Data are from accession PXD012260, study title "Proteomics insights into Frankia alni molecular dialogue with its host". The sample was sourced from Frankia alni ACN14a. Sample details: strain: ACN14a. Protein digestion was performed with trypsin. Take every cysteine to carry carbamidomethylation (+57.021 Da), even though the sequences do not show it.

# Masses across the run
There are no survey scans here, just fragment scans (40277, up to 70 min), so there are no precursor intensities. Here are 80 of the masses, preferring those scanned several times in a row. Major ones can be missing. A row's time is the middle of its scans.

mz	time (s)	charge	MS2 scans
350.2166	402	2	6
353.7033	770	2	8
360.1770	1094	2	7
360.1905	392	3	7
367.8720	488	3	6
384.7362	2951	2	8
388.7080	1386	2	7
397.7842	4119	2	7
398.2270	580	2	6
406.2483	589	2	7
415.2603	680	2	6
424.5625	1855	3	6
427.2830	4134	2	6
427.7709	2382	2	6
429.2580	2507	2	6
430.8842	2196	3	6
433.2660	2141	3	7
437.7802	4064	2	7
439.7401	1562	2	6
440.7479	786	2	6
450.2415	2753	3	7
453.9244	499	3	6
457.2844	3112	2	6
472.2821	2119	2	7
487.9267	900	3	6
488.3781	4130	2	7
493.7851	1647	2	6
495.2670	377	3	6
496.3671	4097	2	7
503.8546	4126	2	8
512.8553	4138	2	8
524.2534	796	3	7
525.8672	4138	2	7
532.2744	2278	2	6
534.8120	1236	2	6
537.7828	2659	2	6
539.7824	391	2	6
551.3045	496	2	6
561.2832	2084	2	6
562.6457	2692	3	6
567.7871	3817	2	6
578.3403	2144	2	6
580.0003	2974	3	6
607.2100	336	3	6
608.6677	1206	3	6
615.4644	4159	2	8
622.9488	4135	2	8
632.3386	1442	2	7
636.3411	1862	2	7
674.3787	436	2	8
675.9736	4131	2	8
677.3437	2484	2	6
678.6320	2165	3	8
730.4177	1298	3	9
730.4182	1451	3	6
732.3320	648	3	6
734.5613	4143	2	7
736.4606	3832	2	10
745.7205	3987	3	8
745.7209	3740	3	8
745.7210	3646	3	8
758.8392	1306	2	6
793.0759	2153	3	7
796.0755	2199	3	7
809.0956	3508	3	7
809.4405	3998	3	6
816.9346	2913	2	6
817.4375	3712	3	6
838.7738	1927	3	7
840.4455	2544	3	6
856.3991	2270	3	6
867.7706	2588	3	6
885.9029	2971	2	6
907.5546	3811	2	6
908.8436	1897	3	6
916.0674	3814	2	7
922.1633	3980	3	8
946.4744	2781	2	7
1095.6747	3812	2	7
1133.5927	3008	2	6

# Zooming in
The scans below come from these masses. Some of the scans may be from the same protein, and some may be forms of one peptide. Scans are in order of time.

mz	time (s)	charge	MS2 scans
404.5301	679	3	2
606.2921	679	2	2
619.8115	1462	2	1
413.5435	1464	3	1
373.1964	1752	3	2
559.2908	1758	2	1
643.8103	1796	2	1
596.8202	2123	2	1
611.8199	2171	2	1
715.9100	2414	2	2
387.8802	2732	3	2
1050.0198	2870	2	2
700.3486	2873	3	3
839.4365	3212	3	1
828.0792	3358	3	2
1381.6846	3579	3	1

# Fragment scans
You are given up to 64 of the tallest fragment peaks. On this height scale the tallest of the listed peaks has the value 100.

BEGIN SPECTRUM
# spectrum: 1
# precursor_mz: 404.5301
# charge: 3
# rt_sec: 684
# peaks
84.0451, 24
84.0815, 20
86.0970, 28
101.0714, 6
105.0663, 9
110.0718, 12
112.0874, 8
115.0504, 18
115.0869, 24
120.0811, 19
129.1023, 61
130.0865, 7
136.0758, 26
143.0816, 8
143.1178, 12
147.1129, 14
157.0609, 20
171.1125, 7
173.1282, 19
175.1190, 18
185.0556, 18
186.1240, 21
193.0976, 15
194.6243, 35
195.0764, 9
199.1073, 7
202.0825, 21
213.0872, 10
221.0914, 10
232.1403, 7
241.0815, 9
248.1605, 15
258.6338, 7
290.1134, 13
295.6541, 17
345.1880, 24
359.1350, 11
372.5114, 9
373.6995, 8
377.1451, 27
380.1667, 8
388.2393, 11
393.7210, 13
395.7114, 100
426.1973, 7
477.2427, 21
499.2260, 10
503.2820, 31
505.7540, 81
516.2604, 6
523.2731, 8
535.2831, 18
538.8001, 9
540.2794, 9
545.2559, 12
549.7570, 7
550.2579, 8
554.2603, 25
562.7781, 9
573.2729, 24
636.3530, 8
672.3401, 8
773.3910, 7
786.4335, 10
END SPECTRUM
Peak annotations:
y1 +R	175.1190
y2 +G	232.1403
y3 +R	388.2393
y3(2+)	194.6243
y5(2+) +SD	295.6541
y6(2+) +V	345.1880
y7(2+) +T	395.7114
y8(2+) +Y	477.2427
y9(2+) +G	505.7540
y10(2+) +N	562.7781
b2 +SN	202.0825
y5-NH3	573.2729
y6-NH3	672.3401
y7-NH3	773.3910
y10-NH3(2+)	554.2603
b2-NH3	185.0556
GY-CO internal	193.0976
GY internal	221.0914
imm(R-NH3)	112.0874
imm(Y)	136.0758
Top candidate: SNGYTVSDRGR - confident, 99%

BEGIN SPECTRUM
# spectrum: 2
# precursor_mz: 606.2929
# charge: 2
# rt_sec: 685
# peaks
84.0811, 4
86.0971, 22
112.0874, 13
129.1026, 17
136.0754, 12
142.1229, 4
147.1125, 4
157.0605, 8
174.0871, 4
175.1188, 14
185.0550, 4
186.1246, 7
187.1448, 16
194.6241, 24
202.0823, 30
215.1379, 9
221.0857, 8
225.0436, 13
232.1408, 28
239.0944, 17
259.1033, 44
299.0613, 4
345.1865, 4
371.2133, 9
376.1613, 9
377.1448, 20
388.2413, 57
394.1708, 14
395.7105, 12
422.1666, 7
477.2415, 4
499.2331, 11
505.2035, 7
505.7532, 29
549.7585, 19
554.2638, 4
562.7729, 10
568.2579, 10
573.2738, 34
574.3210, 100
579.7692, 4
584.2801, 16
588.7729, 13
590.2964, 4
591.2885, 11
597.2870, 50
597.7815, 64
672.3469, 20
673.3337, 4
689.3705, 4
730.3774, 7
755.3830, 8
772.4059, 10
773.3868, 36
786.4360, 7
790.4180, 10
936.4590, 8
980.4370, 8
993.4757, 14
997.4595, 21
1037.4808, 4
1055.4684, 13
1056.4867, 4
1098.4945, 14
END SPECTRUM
Same neutral mass as scan 1, in a different charge state and at about the same time. Recurring here: that scan's y1, y2, y3, y6(2+), y7(2+), y8(2+), y9(2+) and y10(2+).
Peak annotations:
y1 +R	175.1188
y2 +G	232.1408
y3 +R	388.2413
y5 +SD	590.2964
y6 +V	689.3705
y6(2+)	345.1865
y7 +T	790.4180
y7(2+)	395.7105
y8(2+) +Y	477.2415
y9(2+) +G	505.7532
y10(2+) +N	562.7729
b2 +SN	202.0823
b3 +G	259.1033
b4 +Y	422.1666
b9	980.4370
b10 +G	1037.4808
y3-NH3	371.2133
y5-NH3	573.2738
y6-NH3	672.3469
y7-H2O	772.4059
y7-NH3	773.3868
y8-NH3	936.4590
y9-NH3	993.4757
y10-NH3(2+)	554.2638
b2-NH3	185.0550
b5-H2O	505.2035
a2	174.0871
a4	394.1708
p-H2O(2+)	597.2870
p-NH3(2+)	597.7815
imm(R-NH3)	112.0874
imm(Y)	136.0754
Top candidate: SNGYTVSDRGR - confident, 99%

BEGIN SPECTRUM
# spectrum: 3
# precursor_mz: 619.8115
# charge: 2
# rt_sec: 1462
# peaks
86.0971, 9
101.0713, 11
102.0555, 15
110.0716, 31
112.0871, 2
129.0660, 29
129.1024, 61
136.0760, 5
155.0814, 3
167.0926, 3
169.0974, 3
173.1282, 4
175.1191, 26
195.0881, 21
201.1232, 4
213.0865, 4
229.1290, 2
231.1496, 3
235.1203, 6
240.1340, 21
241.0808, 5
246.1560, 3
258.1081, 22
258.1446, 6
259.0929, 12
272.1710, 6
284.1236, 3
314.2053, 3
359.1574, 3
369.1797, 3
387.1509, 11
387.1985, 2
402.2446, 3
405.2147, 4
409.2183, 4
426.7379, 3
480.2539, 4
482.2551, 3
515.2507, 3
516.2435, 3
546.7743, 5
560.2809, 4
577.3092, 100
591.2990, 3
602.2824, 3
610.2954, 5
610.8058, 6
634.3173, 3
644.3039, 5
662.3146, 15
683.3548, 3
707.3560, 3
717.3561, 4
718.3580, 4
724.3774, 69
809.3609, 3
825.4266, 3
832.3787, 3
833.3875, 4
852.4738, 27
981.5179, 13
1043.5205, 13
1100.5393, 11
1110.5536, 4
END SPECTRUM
Peak annotations:
y1 +R	175.1191
y2 +A	246.1560
y3 +Y	409.2183
y4 +A	480.2539
y5 +P	577.3092
y6 +F	724.3774
y7 +K	852.4738
y7(2+)	426.7379
y8 +E	981.5179
y9 +E	1110.5536
y10(2+) +A	591.2990
b2 +GA	129.0660
b3 +E	258.1081
b4 +E	387.1509
b5 +K	515.2507
b6 +F	662.3146
y2-NH3	229.1290
y5-NH3	560.2809
y6-NH3	707.3560
y8-H2O(2+)	482.2551
y9-H2O(2+)	546.7743
b6-H2O	644.3039
a2	101.0713
a4	359.1574
a6	634.3173
p-H2O(2+)	610.8058
PA internal	169.0974
EK-H2O internal	240.1340
EE-H2O internal	241.0808
EK internal	258.1446
EE internal	259.0929
EKF internal	405.2147
imm(E)	102.0555
imm(R-NH3)	112.0871
imm(Y)	136.0760
Top candidate: GAEEKFPAYAR - confident, 99%

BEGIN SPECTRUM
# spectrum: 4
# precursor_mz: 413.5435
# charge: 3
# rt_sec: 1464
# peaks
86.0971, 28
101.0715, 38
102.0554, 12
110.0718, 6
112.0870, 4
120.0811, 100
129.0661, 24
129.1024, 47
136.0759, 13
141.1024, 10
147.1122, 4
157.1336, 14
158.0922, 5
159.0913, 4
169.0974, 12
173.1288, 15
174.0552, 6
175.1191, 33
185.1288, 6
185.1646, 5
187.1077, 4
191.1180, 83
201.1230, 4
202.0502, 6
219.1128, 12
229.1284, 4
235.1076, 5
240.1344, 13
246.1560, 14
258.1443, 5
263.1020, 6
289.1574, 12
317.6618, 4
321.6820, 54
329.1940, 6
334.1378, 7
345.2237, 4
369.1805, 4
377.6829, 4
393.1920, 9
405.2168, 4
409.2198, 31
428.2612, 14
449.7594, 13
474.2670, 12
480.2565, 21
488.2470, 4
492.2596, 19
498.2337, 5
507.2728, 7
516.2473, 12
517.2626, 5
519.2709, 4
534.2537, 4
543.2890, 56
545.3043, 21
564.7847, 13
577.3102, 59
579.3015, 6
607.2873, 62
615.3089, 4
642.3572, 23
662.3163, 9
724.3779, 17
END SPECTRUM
The same neutral mass as scan 3, in a different charge state and at about the same time. The peaks in common include scan 3's b2, b6, y1, y2, y3, y4, y5 and y6.
Peak annotations:
y1 +R	175.1191
y2 +A	246.1560
y3 +Y	409.2198
y4 +A	480.2565
y5 +P	577.3102
y5(2+)	289.1574
y6 +F	724.3779
b2 +GA	129.0661
b6	662.3163
y1-NH3	158.0922
y2-NH3	229.1284
a2	101.0715
EKF internal	405.2168
EEKF internal	534.2537
imm(E)	102.0554
imm(R-NH3)	112.0870
imm(F)	120.0811
imm(Y)	136.0759
Top candidate: GAEEKFPAYAR - confident, 99%

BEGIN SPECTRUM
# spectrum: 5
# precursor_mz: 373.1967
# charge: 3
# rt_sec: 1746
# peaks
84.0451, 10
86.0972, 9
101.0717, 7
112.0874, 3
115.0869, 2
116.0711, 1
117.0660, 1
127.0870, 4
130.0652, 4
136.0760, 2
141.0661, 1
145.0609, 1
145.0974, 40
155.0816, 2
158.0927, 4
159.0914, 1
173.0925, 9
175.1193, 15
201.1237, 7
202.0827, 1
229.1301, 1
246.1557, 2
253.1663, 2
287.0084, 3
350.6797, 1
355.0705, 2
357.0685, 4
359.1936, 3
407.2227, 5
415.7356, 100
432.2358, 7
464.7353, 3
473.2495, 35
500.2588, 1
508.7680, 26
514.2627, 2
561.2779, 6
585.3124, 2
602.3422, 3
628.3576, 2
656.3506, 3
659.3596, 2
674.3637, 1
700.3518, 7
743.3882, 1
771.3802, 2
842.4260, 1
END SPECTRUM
Peak annotations:
y1 +R	175.1193
y2 +A	246.1557
y3 +W	432.2358
y4 +E	561.2779
y5(2+) +R	359.1936
y6(2+) +I	415.7356
y7(2+) +D	473.2495
y8(2+) +A	508.7680
b2 +TA	173.0925
y1-NH3	158.0927
y2-NH3	229.1301
y5-NH3	700.3518
y5-NH3(2+)	350.6797
y6-NH3(2+)	407.2227
y7-NH3(2+)	464.7353
y8-NH3(2+)	500.2588
b2-H2O	155.0816
a2	145.0974
DIRE internal	514.2627
IREW internal	585.3124
imm(E-H2O)	84.0451
imm(L/I)	86.0972
imm(R-NH3)	112.0874
imm(W)	159.0914
Top candidate: TADIREWAR - confident, 99%

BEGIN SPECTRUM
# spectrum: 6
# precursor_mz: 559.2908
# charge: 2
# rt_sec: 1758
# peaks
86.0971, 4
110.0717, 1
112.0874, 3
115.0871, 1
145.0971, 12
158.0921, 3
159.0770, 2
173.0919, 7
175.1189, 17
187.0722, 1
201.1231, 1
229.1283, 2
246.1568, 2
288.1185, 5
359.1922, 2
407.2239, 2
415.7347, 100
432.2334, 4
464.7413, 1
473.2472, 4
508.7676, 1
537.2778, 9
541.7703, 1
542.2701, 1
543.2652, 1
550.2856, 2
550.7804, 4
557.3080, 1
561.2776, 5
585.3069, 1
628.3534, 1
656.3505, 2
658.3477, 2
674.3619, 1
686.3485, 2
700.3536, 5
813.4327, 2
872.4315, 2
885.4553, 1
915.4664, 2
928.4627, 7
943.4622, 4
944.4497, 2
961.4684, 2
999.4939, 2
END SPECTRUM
The same neutral mass as scan 5, at another charge and at about the same time. The peaks in common include scan 5's y1, y2, y3, y4, y5(2+), y6(2+), y7(2+) and y8(2+).
Peak annotations:
y1 +R	175.1189
y2 +A	246.1568
y3 +W	432.2334
y4 +E	561.2776
y5(2+) +R	359.1922
y6(2+) +I	415.7347
y7(2+) +D	473.2472
y8(2+) +A	508.7676
b2 +TA	173.0919
b3 +D	288.1185
b5 +IR	557.3080
b6 +E	686.3485
b7 +W	872.4315
b8 +A	943.4622
y1-NH3	158.0921
y2-NH3	229.1283
y4-H2O	543.2652
y5-NH3	700.3536
y6-NH3	813.4327
y6-NH3(2+)	407.2239
y7-NH3	928.4627
y7-NH3(2+)	464.7413
y8-NH3	999.4939
a2	145.0971
a6	658.3477
a8	915.4664
p-H2O(2+)	550.2856
p-NH3(2+)	550.7804
AD-CO internal	159.0770
AD internal	187.0722
imm(L/I)	86.0971
imm(R-NH3)	112.0874
Top candidate: TADIREWAR - confident, 99%

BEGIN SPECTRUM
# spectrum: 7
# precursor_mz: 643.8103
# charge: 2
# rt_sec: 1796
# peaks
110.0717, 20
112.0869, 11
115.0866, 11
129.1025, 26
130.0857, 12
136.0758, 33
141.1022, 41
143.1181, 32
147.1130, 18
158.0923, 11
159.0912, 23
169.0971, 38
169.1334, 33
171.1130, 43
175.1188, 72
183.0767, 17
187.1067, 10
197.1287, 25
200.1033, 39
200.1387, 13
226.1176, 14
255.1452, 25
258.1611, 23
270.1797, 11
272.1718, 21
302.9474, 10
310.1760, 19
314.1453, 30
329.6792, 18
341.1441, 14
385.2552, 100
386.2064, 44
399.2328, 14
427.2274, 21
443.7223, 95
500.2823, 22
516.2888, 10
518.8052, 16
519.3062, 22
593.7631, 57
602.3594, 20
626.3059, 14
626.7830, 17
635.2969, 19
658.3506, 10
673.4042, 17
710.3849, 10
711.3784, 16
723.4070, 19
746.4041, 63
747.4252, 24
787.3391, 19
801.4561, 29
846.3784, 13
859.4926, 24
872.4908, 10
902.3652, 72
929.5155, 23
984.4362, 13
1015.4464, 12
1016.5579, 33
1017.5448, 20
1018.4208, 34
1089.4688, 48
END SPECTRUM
Peak annotations:
y1 +R	175.1188
y2 +P	272.1718
y3 +L	385.2552
y4 +D	500.2823
y6(2+) +RD	386.2064
y7(2+) +D	443.7223
b6	787.3391
b7 +D	902.3652
b8 +L	1015.4464
y1-NH3	158.0923
y2-NH3	255.1452
y8-NH3	984.4362
a2	258.1611
p-NH3(2+)	635.2969
imm(R-NH3)	112.0869
imm(W)	159.0912
Top candidate: WVDDRDDLPR - confident, 99%
Probably co-isolated: AVVSGAGAAGVAVTR, charge 2, m/z 643.37; its peaks: b2 171.1130, b3 270.1797, y6 602.3594, y9 801.4561, y10 872.4908, y11 929.5155

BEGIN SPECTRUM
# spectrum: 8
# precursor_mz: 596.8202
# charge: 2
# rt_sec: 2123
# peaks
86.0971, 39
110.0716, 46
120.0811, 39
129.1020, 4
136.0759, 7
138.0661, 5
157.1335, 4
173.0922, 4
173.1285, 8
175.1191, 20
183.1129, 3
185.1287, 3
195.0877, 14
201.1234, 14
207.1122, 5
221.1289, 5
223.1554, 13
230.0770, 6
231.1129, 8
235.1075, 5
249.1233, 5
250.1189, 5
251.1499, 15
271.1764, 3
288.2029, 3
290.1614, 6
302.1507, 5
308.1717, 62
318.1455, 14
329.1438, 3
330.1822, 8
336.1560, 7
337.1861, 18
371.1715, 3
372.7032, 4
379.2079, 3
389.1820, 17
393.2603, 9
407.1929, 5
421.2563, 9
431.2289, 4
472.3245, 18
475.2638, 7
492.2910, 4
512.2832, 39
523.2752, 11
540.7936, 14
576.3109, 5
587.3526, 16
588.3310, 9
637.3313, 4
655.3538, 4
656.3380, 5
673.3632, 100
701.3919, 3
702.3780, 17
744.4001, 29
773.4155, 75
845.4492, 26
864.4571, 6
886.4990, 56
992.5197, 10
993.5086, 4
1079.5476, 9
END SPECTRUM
Peak annotations:
y1 +R	175.1191
y5	475.2638
y6 +T	576.3109
y7 +P	673.3632
y7(2+)	337.1861
y8 +A	744.4001
y8(2+)	372.7032
y9 +T	845.4492
y10 +F	992.5197
y11 +S	1079.5476
b2 +IS	201.1234
y7-H2O	655.3538
y7-NH3	656.3380
b2-H2O	183.1129
b3-H2O	330.1822
b4-H2O	431.2289
a2	173.1285
SFT-H2O internal	318.1455
SFT internal	336.1560
SFTA internal	407.1929
imm(L/I)	86.0971
imm(F)	120.0811
Top candidate: ISFTAPTGTAAR - confident, 99%
Probably co-isolated: LGHLADDAILR, charge 2, m/z 597.34; its peaks: y2 288.2029, b3 308.1717, b4 421.2563, y4 472.3245, b5 492.2910, y5 587.3526, y6 702.3780, y7 773.4155, y8 886.4990

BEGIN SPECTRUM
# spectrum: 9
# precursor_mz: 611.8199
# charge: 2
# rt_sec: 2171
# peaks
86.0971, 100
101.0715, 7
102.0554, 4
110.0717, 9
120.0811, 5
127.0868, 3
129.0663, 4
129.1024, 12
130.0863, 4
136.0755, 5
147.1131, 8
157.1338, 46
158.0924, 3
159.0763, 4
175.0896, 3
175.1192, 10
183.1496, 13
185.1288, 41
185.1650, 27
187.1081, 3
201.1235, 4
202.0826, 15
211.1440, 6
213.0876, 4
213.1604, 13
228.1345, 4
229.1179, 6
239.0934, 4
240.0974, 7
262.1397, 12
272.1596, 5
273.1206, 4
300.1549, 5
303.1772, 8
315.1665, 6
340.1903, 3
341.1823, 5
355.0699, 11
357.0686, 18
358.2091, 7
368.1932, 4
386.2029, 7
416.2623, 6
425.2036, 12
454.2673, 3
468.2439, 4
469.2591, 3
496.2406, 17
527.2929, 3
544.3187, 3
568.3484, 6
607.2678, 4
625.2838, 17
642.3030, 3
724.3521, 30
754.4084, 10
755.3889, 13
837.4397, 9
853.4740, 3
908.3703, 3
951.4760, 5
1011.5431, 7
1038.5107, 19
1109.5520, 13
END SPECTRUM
Peak annotations:
y1 +K	147.1131
y2 +D	262.1397
y3 +Y	425.2036
y4 +A	496.2406
y5 +E	625.2838
y6 +V	724.3521
y7 +I	837.4397
y8 +N	951.4760
y9 +S	1038.5107
y10 +A	1109.5520
b2 +IA	185.1288
b3 +S	272.1596
b4 +N	386.2029
y1-H2O	129.1024
y1-NH3	130.0863
y5-H2O	607.2678
b4-H2O	368.1932
a2	157.1338
a4	358.2091
AS internal	159.0763
IV-CO internal	185.1650
VE-CO internal	201.1235
SN internal	202.0826
IV internal	213.1604
NI internal	228.1345
VE internal	229.1179
ASN internal	273.1206
VEA internal	300.1549
SNI internal	315.1665
imm(L/I)	86.0971
imm(E)	102.0554
imm(Y)	136.0755
Top candidate: IASNIVEAYDK - confident, 99%

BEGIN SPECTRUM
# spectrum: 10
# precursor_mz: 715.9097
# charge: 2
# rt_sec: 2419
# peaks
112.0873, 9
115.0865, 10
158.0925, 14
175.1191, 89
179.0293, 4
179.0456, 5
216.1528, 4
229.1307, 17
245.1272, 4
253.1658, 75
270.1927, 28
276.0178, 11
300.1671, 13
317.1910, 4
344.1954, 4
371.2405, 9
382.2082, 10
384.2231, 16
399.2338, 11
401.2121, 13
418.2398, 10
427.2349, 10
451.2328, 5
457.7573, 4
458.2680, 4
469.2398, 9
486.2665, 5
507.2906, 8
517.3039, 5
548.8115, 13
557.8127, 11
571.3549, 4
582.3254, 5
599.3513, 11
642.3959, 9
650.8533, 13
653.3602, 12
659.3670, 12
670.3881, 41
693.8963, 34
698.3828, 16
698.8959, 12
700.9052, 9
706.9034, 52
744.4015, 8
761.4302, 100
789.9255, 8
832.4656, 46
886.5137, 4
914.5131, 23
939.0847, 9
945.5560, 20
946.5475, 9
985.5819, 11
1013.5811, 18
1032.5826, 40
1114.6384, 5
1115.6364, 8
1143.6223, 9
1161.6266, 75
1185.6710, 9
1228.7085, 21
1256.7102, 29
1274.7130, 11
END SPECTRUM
Peak annotations:
y1 +R	175.1191
y3 +AA	317.1910
y4 +T	418.2398
y5 +V	517.3039
y7 +PF	761.4302
y8 +A	832.4656
y9 +L	945.5560
y10 +S	1032.5826
y11 +E	1161.6266
y12(2+) +R	659.3670
b2 +LR	270.1927
b3 +E	399.2338
b4 +S	486.2665
b5 +L	599.3513
b6 +A	670.3881
b7(2+) +P	384.2231
b8 +F	914.5131
b8(2+)	457.7573
b9 +V	1013.5811
b9(2+)	507.2906
b10 +T	1114.6384
b10(2+)	557.8127
b11 +A	1185.6710
b12 +A	1256.7102
y1-NH3	158.0925
y2-NH3	229.1307
y3-NH3	300.1671
y4-NH3	401.2121
y7-NH3	744.4015
y11-H2O	1143.6223
y12-NH3(2+)	650.8533
b2-NH3	253.1658
b3-NH3	382.2082
b4-NH3	469.2398
b5-NH3	582.3254
b6-NH3	653.3602
b10-H2O(2+)	548.8115
a3	371.2405
a5	571.3549
a6	642.3959
a8	886.5137
a9	985.5819
a12	1228.7085
p-H2O(2+)	706.9034
PF internal	245.1272
PFV internal	344.1954
imm(R-NH3)	112.0873
Top candidate: LRESLAPFVTAAR - confident, 99%

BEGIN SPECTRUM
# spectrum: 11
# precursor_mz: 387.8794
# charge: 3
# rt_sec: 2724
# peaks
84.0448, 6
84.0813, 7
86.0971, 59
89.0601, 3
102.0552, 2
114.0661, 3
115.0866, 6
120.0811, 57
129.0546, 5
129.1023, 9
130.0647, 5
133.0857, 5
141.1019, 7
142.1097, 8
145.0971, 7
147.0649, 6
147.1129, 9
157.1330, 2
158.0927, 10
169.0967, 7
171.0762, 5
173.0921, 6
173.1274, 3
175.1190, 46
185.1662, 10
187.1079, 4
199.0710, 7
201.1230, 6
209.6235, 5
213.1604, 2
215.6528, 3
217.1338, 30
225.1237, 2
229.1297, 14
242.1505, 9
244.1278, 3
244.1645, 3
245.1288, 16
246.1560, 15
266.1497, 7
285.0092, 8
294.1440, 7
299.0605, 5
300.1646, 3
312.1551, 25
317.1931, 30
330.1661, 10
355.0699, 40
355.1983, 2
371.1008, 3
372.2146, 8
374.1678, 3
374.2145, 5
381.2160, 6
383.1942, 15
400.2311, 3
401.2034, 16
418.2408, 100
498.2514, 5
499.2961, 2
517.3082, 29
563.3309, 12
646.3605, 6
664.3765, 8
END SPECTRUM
Compared with scan 10, the neutral mass is about 269.19 Da lighter. The peaks in common include that scan's y1, y3, y4 and y5. Shifted by that mass: scan 10's b5 to 330.1661 (b3 here), b6 to 401.2034 (b4 here).
Peak annotations:
y1 +R	175.1190
y2 +A	246.1560
y3 +A	317.1931
y4 +T	418.2408
y4(2+)	209.6235
y5 +V	517.3082
y6 +F	664.3765
y7(2+) +P	381.2160
b3 +ESL	330.1661
b4 +A	401.2034
b5 +P	498.2514
y1-NH3	158.0927
y2-NH3	229.1297
y3-NH3	300.1646
y4-H2O	400.2311
y5-H2O	499.2961
y6-H2O	646.3605
y7-H2O(2+)	372.2146
b2-H2O	199.0710
b3-H2O	312.1551
b4-H2O	383.1942
a1	102.0552
AP-CO internal	141.1019
TA-CO internal	145.0971
AP internal	169.0967
TA internal	173.0921
SL-CO internal	173.1274
SL internal	201.1230
PF-CO internal	217.1338
TAA internal	244.1278
PF internal	245.1288
imm(E-H2O)	84.0448
imm(L/I)	86.0971
imm(F)	120.0811
Top candidate: ESLAPFVTAAR - confident, 99%

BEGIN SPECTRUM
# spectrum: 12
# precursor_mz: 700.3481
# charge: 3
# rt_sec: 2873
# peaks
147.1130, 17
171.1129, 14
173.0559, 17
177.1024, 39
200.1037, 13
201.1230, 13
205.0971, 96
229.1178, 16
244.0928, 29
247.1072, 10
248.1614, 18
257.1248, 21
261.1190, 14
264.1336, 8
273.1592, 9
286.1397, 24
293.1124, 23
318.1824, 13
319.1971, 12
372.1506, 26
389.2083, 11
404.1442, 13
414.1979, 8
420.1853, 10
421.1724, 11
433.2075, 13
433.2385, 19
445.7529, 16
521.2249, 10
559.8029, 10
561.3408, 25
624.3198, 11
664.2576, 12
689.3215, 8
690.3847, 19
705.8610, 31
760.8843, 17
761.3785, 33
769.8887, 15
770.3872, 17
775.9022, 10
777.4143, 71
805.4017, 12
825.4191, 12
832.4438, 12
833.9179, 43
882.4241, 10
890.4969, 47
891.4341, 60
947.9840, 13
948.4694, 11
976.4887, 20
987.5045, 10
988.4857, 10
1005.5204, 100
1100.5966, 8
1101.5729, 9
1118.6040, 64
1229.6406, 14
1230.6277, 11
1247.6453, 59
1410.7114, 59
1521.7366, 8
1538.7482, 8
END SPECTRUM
Peak annotations:
y1 +K	147.1130
y2 +T	248.1614
y3 +A	319.1971
y4 +N	433.2385
y5 +K	561.3408
y6 +E	690.3847
y7 +S	777.4143
y7(2+)	389.2083
y8 +L	890.4969
y8(2+)	445.7529
y9 +D	1005.5204
y10 +I	1118.6040
y10(2+)	559.8029
y11 +E	1247.6453
y11(2+)	624.3198
y12 +Y	1410.7114
y12(2+)	705.8610
y13 +Q	1538.7482
y13(2+)	769.8887
y14(2+) +A	805.4017
y16(2+) +DG	891.4341
y17(2+) +L	947.9840
y18(2+) +G	976.4887
b2 +FG	205.0971
b3 +L	318.1824
b4 +D	433.2075
b7 +GAQ	689.3215
b15(2+)	833.9179
y9-H2O	987.5045
y9-NH3	988.4857
y10-H2O	1100.5966
y10-NH3	1101.5729
y11-H2O	1229.6406
y11-NH3	1230.6277
y13-NH3	1521.7366
y13-H2O(2+)	760.8843
y13-NH3(2+)	761.3785
y15-NH3(2+)	825.4191
b16-NH3(2+)	882.4241
a2	177.1024
GL internal	171.1129
DG internal	173.0559
AQ internal	200.1037
LS internal	201.1230
LD internal	229.1178
DGA internal	244.0928
GAQ internal	257.1248
GLD internal	286.1397
YE internal	293.1124
DGAQ internal	372.1506
GAQY internal	420.1853
QYE internal	421.1724
YEID internal	521.2249
y13(2+)+i	770.3872
Top candidate: FGLDGAQYEIDLSEKNATK - confident, 99%

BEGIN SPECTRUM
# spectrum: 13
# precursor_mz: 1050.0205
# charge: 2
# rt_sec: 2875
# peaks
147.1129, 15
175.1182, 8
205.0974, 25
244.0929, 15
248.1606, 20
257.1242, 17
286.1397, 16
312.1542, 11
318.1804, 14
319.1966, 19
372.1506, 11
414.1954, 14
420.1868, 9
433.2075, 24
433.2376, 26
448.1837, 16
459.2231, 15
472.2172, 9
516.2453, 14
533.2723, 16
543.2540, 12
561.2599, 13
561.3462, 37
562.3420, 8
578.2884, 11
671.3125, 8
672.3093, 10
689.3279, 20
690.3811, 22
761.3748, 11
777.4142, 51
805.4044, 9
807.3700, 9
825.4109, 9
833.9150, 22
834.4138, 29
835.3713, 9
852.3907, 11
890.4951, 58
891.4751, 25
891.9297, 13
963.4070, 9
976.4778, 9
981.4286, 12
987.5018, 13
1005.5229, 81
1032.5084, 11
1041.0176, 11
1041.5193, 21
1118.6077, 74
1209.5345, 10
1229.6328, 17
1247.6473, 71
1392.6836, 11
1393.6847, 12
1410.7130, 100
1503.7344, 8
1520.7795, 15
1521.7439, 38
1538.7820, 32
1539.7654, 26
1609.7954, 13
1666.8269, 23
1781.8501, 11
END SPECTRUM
The same neutral mass as scan 12, at another charge and at about the same time. The peaks in common include scan 12's y7, y8, y9, y10, y11, y12, y14(2+) and y18(2+).
Peak annotations:
y1 +K	147.1129
y2 +T	248.1606
y3 +A	319.1966
y4 +N	433.2376
y5 +K	561.3462
y6 +E	690.3811
y7 +S	777.4142
y8 +L	890.4951
y9 +D	1005.5229
y10 +I	1118.6077
y11 +E	1247.6473
y12 +Y	1410.7130
y13 +Q	1538.7820
y14 +A	1609.7954
y14(2+)	805.4044
y16 +DG	1781.8501
y18(2+) +GL	976.4778
b2 +FG	205.0974
b3 +L	318.1804
b4 +D	433.2075
b6 +GA	561.2599
b7 +Q	689.3279
b8 +Y	852.3907
b9 +E	981.4286
b11 +ID	1209.5345
b15	1666.8269
b15(2+)	833.9150
y9-H2O	987.5018
y11-H2O	1229.6328
y12-H2O	1392.6836
y12-NH3	1393.6847
y13-H2O	1520.7795
y13-NH3	1521.7439
y13-NH3(2+)	761.3748
y15-NH3(2+)	825.4109
b5-H2O	472.2172
b6-H2O	543.2540
b7-H2O	671.3125
b7-NH3	672.3093
b8-NH3	835.3713
b9-H2O	963.4070
a6	533.2723
p-H2O(2+)	1041.0176
p-NH3(2+)	1041.5193
DGA internal	244.0929
GAQ internal	257.1242
GLD internal	286.1397
DGAQ internal	372.1506
GAQY internal	420.1868
SEKN internal	459.2231
b15(2+)+i	834.4138
Top candidate: FGLDGAQYEIDLSEKNATK - confident, 99%

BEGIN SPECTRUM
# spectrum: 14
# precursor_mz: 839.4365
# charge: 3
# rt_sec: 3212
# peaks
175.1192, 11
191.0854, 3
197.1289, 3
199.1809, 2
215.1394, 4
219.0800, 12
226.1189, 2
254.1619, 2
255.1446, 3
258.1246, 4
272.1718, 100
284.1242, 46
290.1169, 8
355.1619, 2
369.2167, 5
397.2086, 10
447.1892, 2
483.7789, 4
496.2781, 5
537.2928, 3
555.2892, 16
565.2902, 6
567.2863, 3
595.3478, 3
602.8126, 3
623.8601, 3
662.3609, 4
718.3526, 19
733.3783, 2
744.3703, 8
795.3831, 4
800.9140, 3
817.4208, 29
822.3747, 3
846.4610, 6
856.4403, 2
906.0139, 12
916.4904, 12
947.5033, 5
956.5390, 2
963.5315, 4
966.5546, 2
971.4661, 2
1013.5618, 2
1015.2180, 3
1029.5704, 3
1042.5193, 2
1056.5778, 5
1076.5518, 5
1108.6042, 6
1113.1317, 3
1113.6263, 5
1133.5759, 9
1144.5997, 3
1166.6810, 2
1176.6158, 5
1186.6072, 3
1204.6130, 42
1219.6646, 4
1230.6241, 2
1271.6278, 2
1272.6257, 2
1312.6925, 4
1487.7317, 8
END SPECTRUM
Peak annotations:
y1 +R	175.1192
y2 +P	272.1718
y5 +PAD	555.2892
y6 +Y	718.3526
y7 +V	817.4208
y8 +V	916.4904
y9 +L	1029.5704
y10 +D	1144.5997
y12 +PA	1312.6925
b2 +AW	258.1246
b5 +LGH	565.2902
b7 +PA	733.3783
b8 +L	846.4610
b9 +T	947.5033
b10 +E	1076.5518
b11 +G	1133.5759
b11(2+)	567.2863
b12 +A	1204.6130
b12(2+)	602.8126
b15 +PAD	1487.7317
b15(2+)	744.3703
b16(2+) +L	800.9140
y2-H2O	254.1619
y2-NH3	255.1446
b12-H2O	1186.6072
a5	537.2928
a12	1176.6158
LT-H2O internal	197.1289
LT internal	215.1394
GAP internal	226.1189
PAD internal	284.1242
EGAP internal	355.1619
PADL internal	397.2086
YPAD internal	447.1892
PADLV internal	496.2781
PADLVV internal	595.3478
Top candidate: AWLGHPALTEGAPADLVVYPADPR - confident, 99%

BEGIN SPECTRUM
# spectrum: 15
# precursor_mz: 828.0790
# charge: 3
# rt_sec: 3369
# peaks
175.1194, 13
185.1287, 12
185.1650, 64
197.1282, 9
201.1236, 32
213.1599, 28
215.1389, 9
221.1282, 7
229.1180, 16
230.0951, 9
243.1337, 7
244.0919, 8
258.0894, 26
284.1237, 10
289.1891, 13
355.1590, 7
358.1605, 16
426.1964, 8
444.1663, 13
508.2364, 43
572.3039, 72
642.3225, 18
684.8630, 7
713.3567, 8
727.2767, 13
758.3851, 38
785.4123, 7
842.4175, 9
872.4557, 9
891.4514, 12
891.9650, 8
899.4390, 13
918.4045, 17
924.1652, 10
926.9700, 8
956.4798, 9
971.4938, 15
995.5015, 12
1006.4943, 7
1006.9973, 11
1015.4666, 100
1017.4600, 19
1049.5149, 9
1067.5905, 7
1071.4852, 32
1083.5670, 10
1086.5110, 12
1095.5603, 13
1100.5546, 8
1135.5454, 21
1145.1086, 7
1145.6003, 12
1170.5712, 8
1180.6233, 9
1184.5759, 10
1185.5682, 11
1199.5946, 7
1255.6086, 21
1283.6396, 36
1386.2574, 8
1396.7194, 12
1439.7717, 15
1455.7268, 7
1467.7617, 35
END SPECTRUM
Peak annotations:
y3 +AAK	289.1891
y6 +PAD	572.3039
y7 +W	758.3851
y9 +PC	1015.4666
y9(2+)	508.2364
y10 +A	1086.5110
y11 +L	1199.5946
y16(2+)	842.4175
y18(2+) +ID	956.4798
y19(2+) +W	1049.5149
y21(2+) +GD	1135.5454
b2 +LV	213.1599
b12	1283.6396
b12(2+)	642.3225
b13 +L	1396.7194
b14 +A	1467.7617
y2-NH3	201.1236
b9-NH3	995.5015
a2	185.1650
a14	1439.7717
LA internal	185.1287
ID internal	229.1180
PC-CO internal	230.0951
PC internal	258.0894
PAD internal	284.1237
PADA internal	355.1590
PADAA internal	426.1964
Top candidate: LVGDWIDRGVGDLAPCWPADAAK - confident, 99%

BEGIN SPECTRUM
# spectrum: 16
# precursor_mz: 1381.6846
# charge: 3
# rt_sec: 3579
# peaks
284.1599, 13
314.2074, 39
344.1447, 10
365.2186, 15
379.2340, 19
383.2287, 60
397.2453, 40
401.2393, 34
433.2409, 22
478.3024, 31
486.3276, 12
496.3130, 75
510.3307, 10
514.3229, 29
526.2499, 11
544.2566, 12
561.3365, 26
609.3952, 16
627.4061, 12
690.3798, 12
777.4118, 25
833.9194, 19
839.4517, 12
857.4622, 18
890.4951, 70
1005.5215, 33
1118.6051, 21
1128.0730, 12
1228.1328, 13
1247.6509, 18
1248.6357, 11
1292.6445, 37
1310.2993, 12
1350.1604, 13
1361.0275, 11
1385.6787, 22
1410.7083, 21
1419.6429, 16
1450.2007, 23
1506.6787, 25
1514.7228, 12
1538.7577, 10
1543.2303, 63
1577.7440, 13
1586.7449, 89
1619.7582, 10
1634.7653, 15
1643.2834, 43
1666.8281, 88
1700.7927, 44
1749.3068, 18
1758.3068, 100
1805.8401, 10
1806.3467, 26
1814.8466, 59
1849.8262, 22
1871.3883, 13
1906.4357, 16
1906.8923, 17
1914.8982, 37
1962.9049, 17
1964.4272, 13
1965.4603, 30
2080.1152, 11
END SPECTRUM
Peak annotations:
y4	433.2409
y5 +K	561.3365
y6 +E	690.3798
y7 +S	777.4118
y8 +L	890.4951
y9 +D	1005.5215
y10 +I	1118.6051
y11 +E	1247.6509
y12 +Y	1410.7083
y13 +Q	1538.7577
y15 +GA	1666.8281
y15(2+)	833.9194
y20(2+)	1128.0730
y22(2+) +TV	1228.1328
y23(2+) +E	1292.6445
y24(2+) +D	1350.1604
y25(2+) +A	1385.6787
y26(2+) +E	1450.2007
y27(2+) +E	1514.7228
y28(2+) +G	1543.2303
y29(2+) +S	1586.7449
y30(2+) +L	1643.2834
y31(2+) +D	1700.7927
y32(2+) +D	1758.3068
y33(2+) +I	1814.8466
y34(2+) +L	1871.3883
y35(2+) +S	1914.8982
y36(2+) +V	1964.4272
b3 +TIV	314.2074
b4 +S	401.2393
b5 +L	514.3229
b6 +I	627.4061
b8 +DD	857.4622
y29-H2O(2+)	1577.7440
y30-NH3(2+)	1634.7653
y32-H2O(2+)	1749.3068
y33-H2O(2+)	1805.8401
y33-NH3(2+)	1806.3467
b4-H2O	383.2287
b5-H2O	496.3130
b6-H2O	609.3952
b8-H2O	839.4517
a5	486.3276
IDD internal	344.1447
Top candidate: TIVSLIDDLSGEEADETVRFGLDGAQYEIDLSEKNATK via the M+1 peak - confident, 99%

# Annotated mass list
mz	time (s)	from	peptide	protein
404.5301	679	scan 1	SNGYTVSDRGR	Lysyl tRNA synthetase-like protein (Q0RDZ4)
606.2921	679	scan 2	SNGYTVSDRGR	Lysyl tRNA synthetase-like protein (Q0RDZ4)
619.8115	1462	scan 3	GAEEKFPAYAR	Amidohydrolase-related domain-containing protein (Q0RE42)
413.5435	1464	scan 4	GAEEKFPAYAR	Amidohydrolase-related domain-containing protein (Q0RE42)
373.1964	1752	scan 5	TADIREWAR	Lysyl tRNA synthetase-like protein (Q0RDZ4)
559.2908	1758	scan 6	TADIREWAR	Lysyl tRNA synthetase-like protein (Q0RDZ4)
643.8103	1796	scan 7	WVDDRDDLPR	Amidohydrolase-related domain-containing protein (Q0RE42)
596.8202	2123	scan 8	ISFTAPTGTAAR	Amidohydrolase-related domain-containing protein (Q0RE42)
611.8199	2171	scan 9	IASNIVEAYDK	Lysyl tRNA synthetase-like protein (Q0RDZ4)
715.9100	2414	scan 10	LRESLAPFVTAAR	Lysyl tRNA synthetase-like protein (Q0RDZ4)
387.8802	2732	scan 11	ESLAPFVTAAR	Lysyl tRNA synthetase-like protein (Q0RDZ4)
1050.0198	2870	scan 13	FGLDGAQYEIDLSEKNATK	Lysyl tRNA synthetase-like protein (Q0RDZ4)
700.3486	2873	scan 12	FGLDGAQYEIDLSEKNATK	Lysyl tRNA synthetase-like protein (Q0RDZ4)
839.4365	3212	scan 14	AWLGHPALTEGAPADLVVYPADPR	Amidohydrolase-related domain-containing protein (Q0RE42)
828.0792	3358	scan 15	LVGDWIDRGVGDLAPCWPADAAK	Amidohydrolase-related domain-containing protein (Q0RE42)
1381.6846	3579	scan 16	TIVSLIDDLSGEEADETVRFGLDGAQYEIDLSEKNATK via the M+1 peak	Lysyl tRNA synthetase-like protein (Q0RDZ4)

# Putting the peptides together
- Scans 1, 2, 5, 6, 9, 10, 11, 12, 13 and 16: 7 peptides of Lysyl tRNA synthetase-like protein (FRAAL5690, Q0RDZ4). These scans cover residues 5-55 and 81-111 of its 113 residues.
- Scans 3, 4, 7, 8, 14 and 15: 5 peptides of Amidohydrolase-related domain-containing protein (FRAAL5637, Q0RE42). These scans cover residues 30-41, 100-109, 153-175, 246-256 and 321-344 of its 365 residues.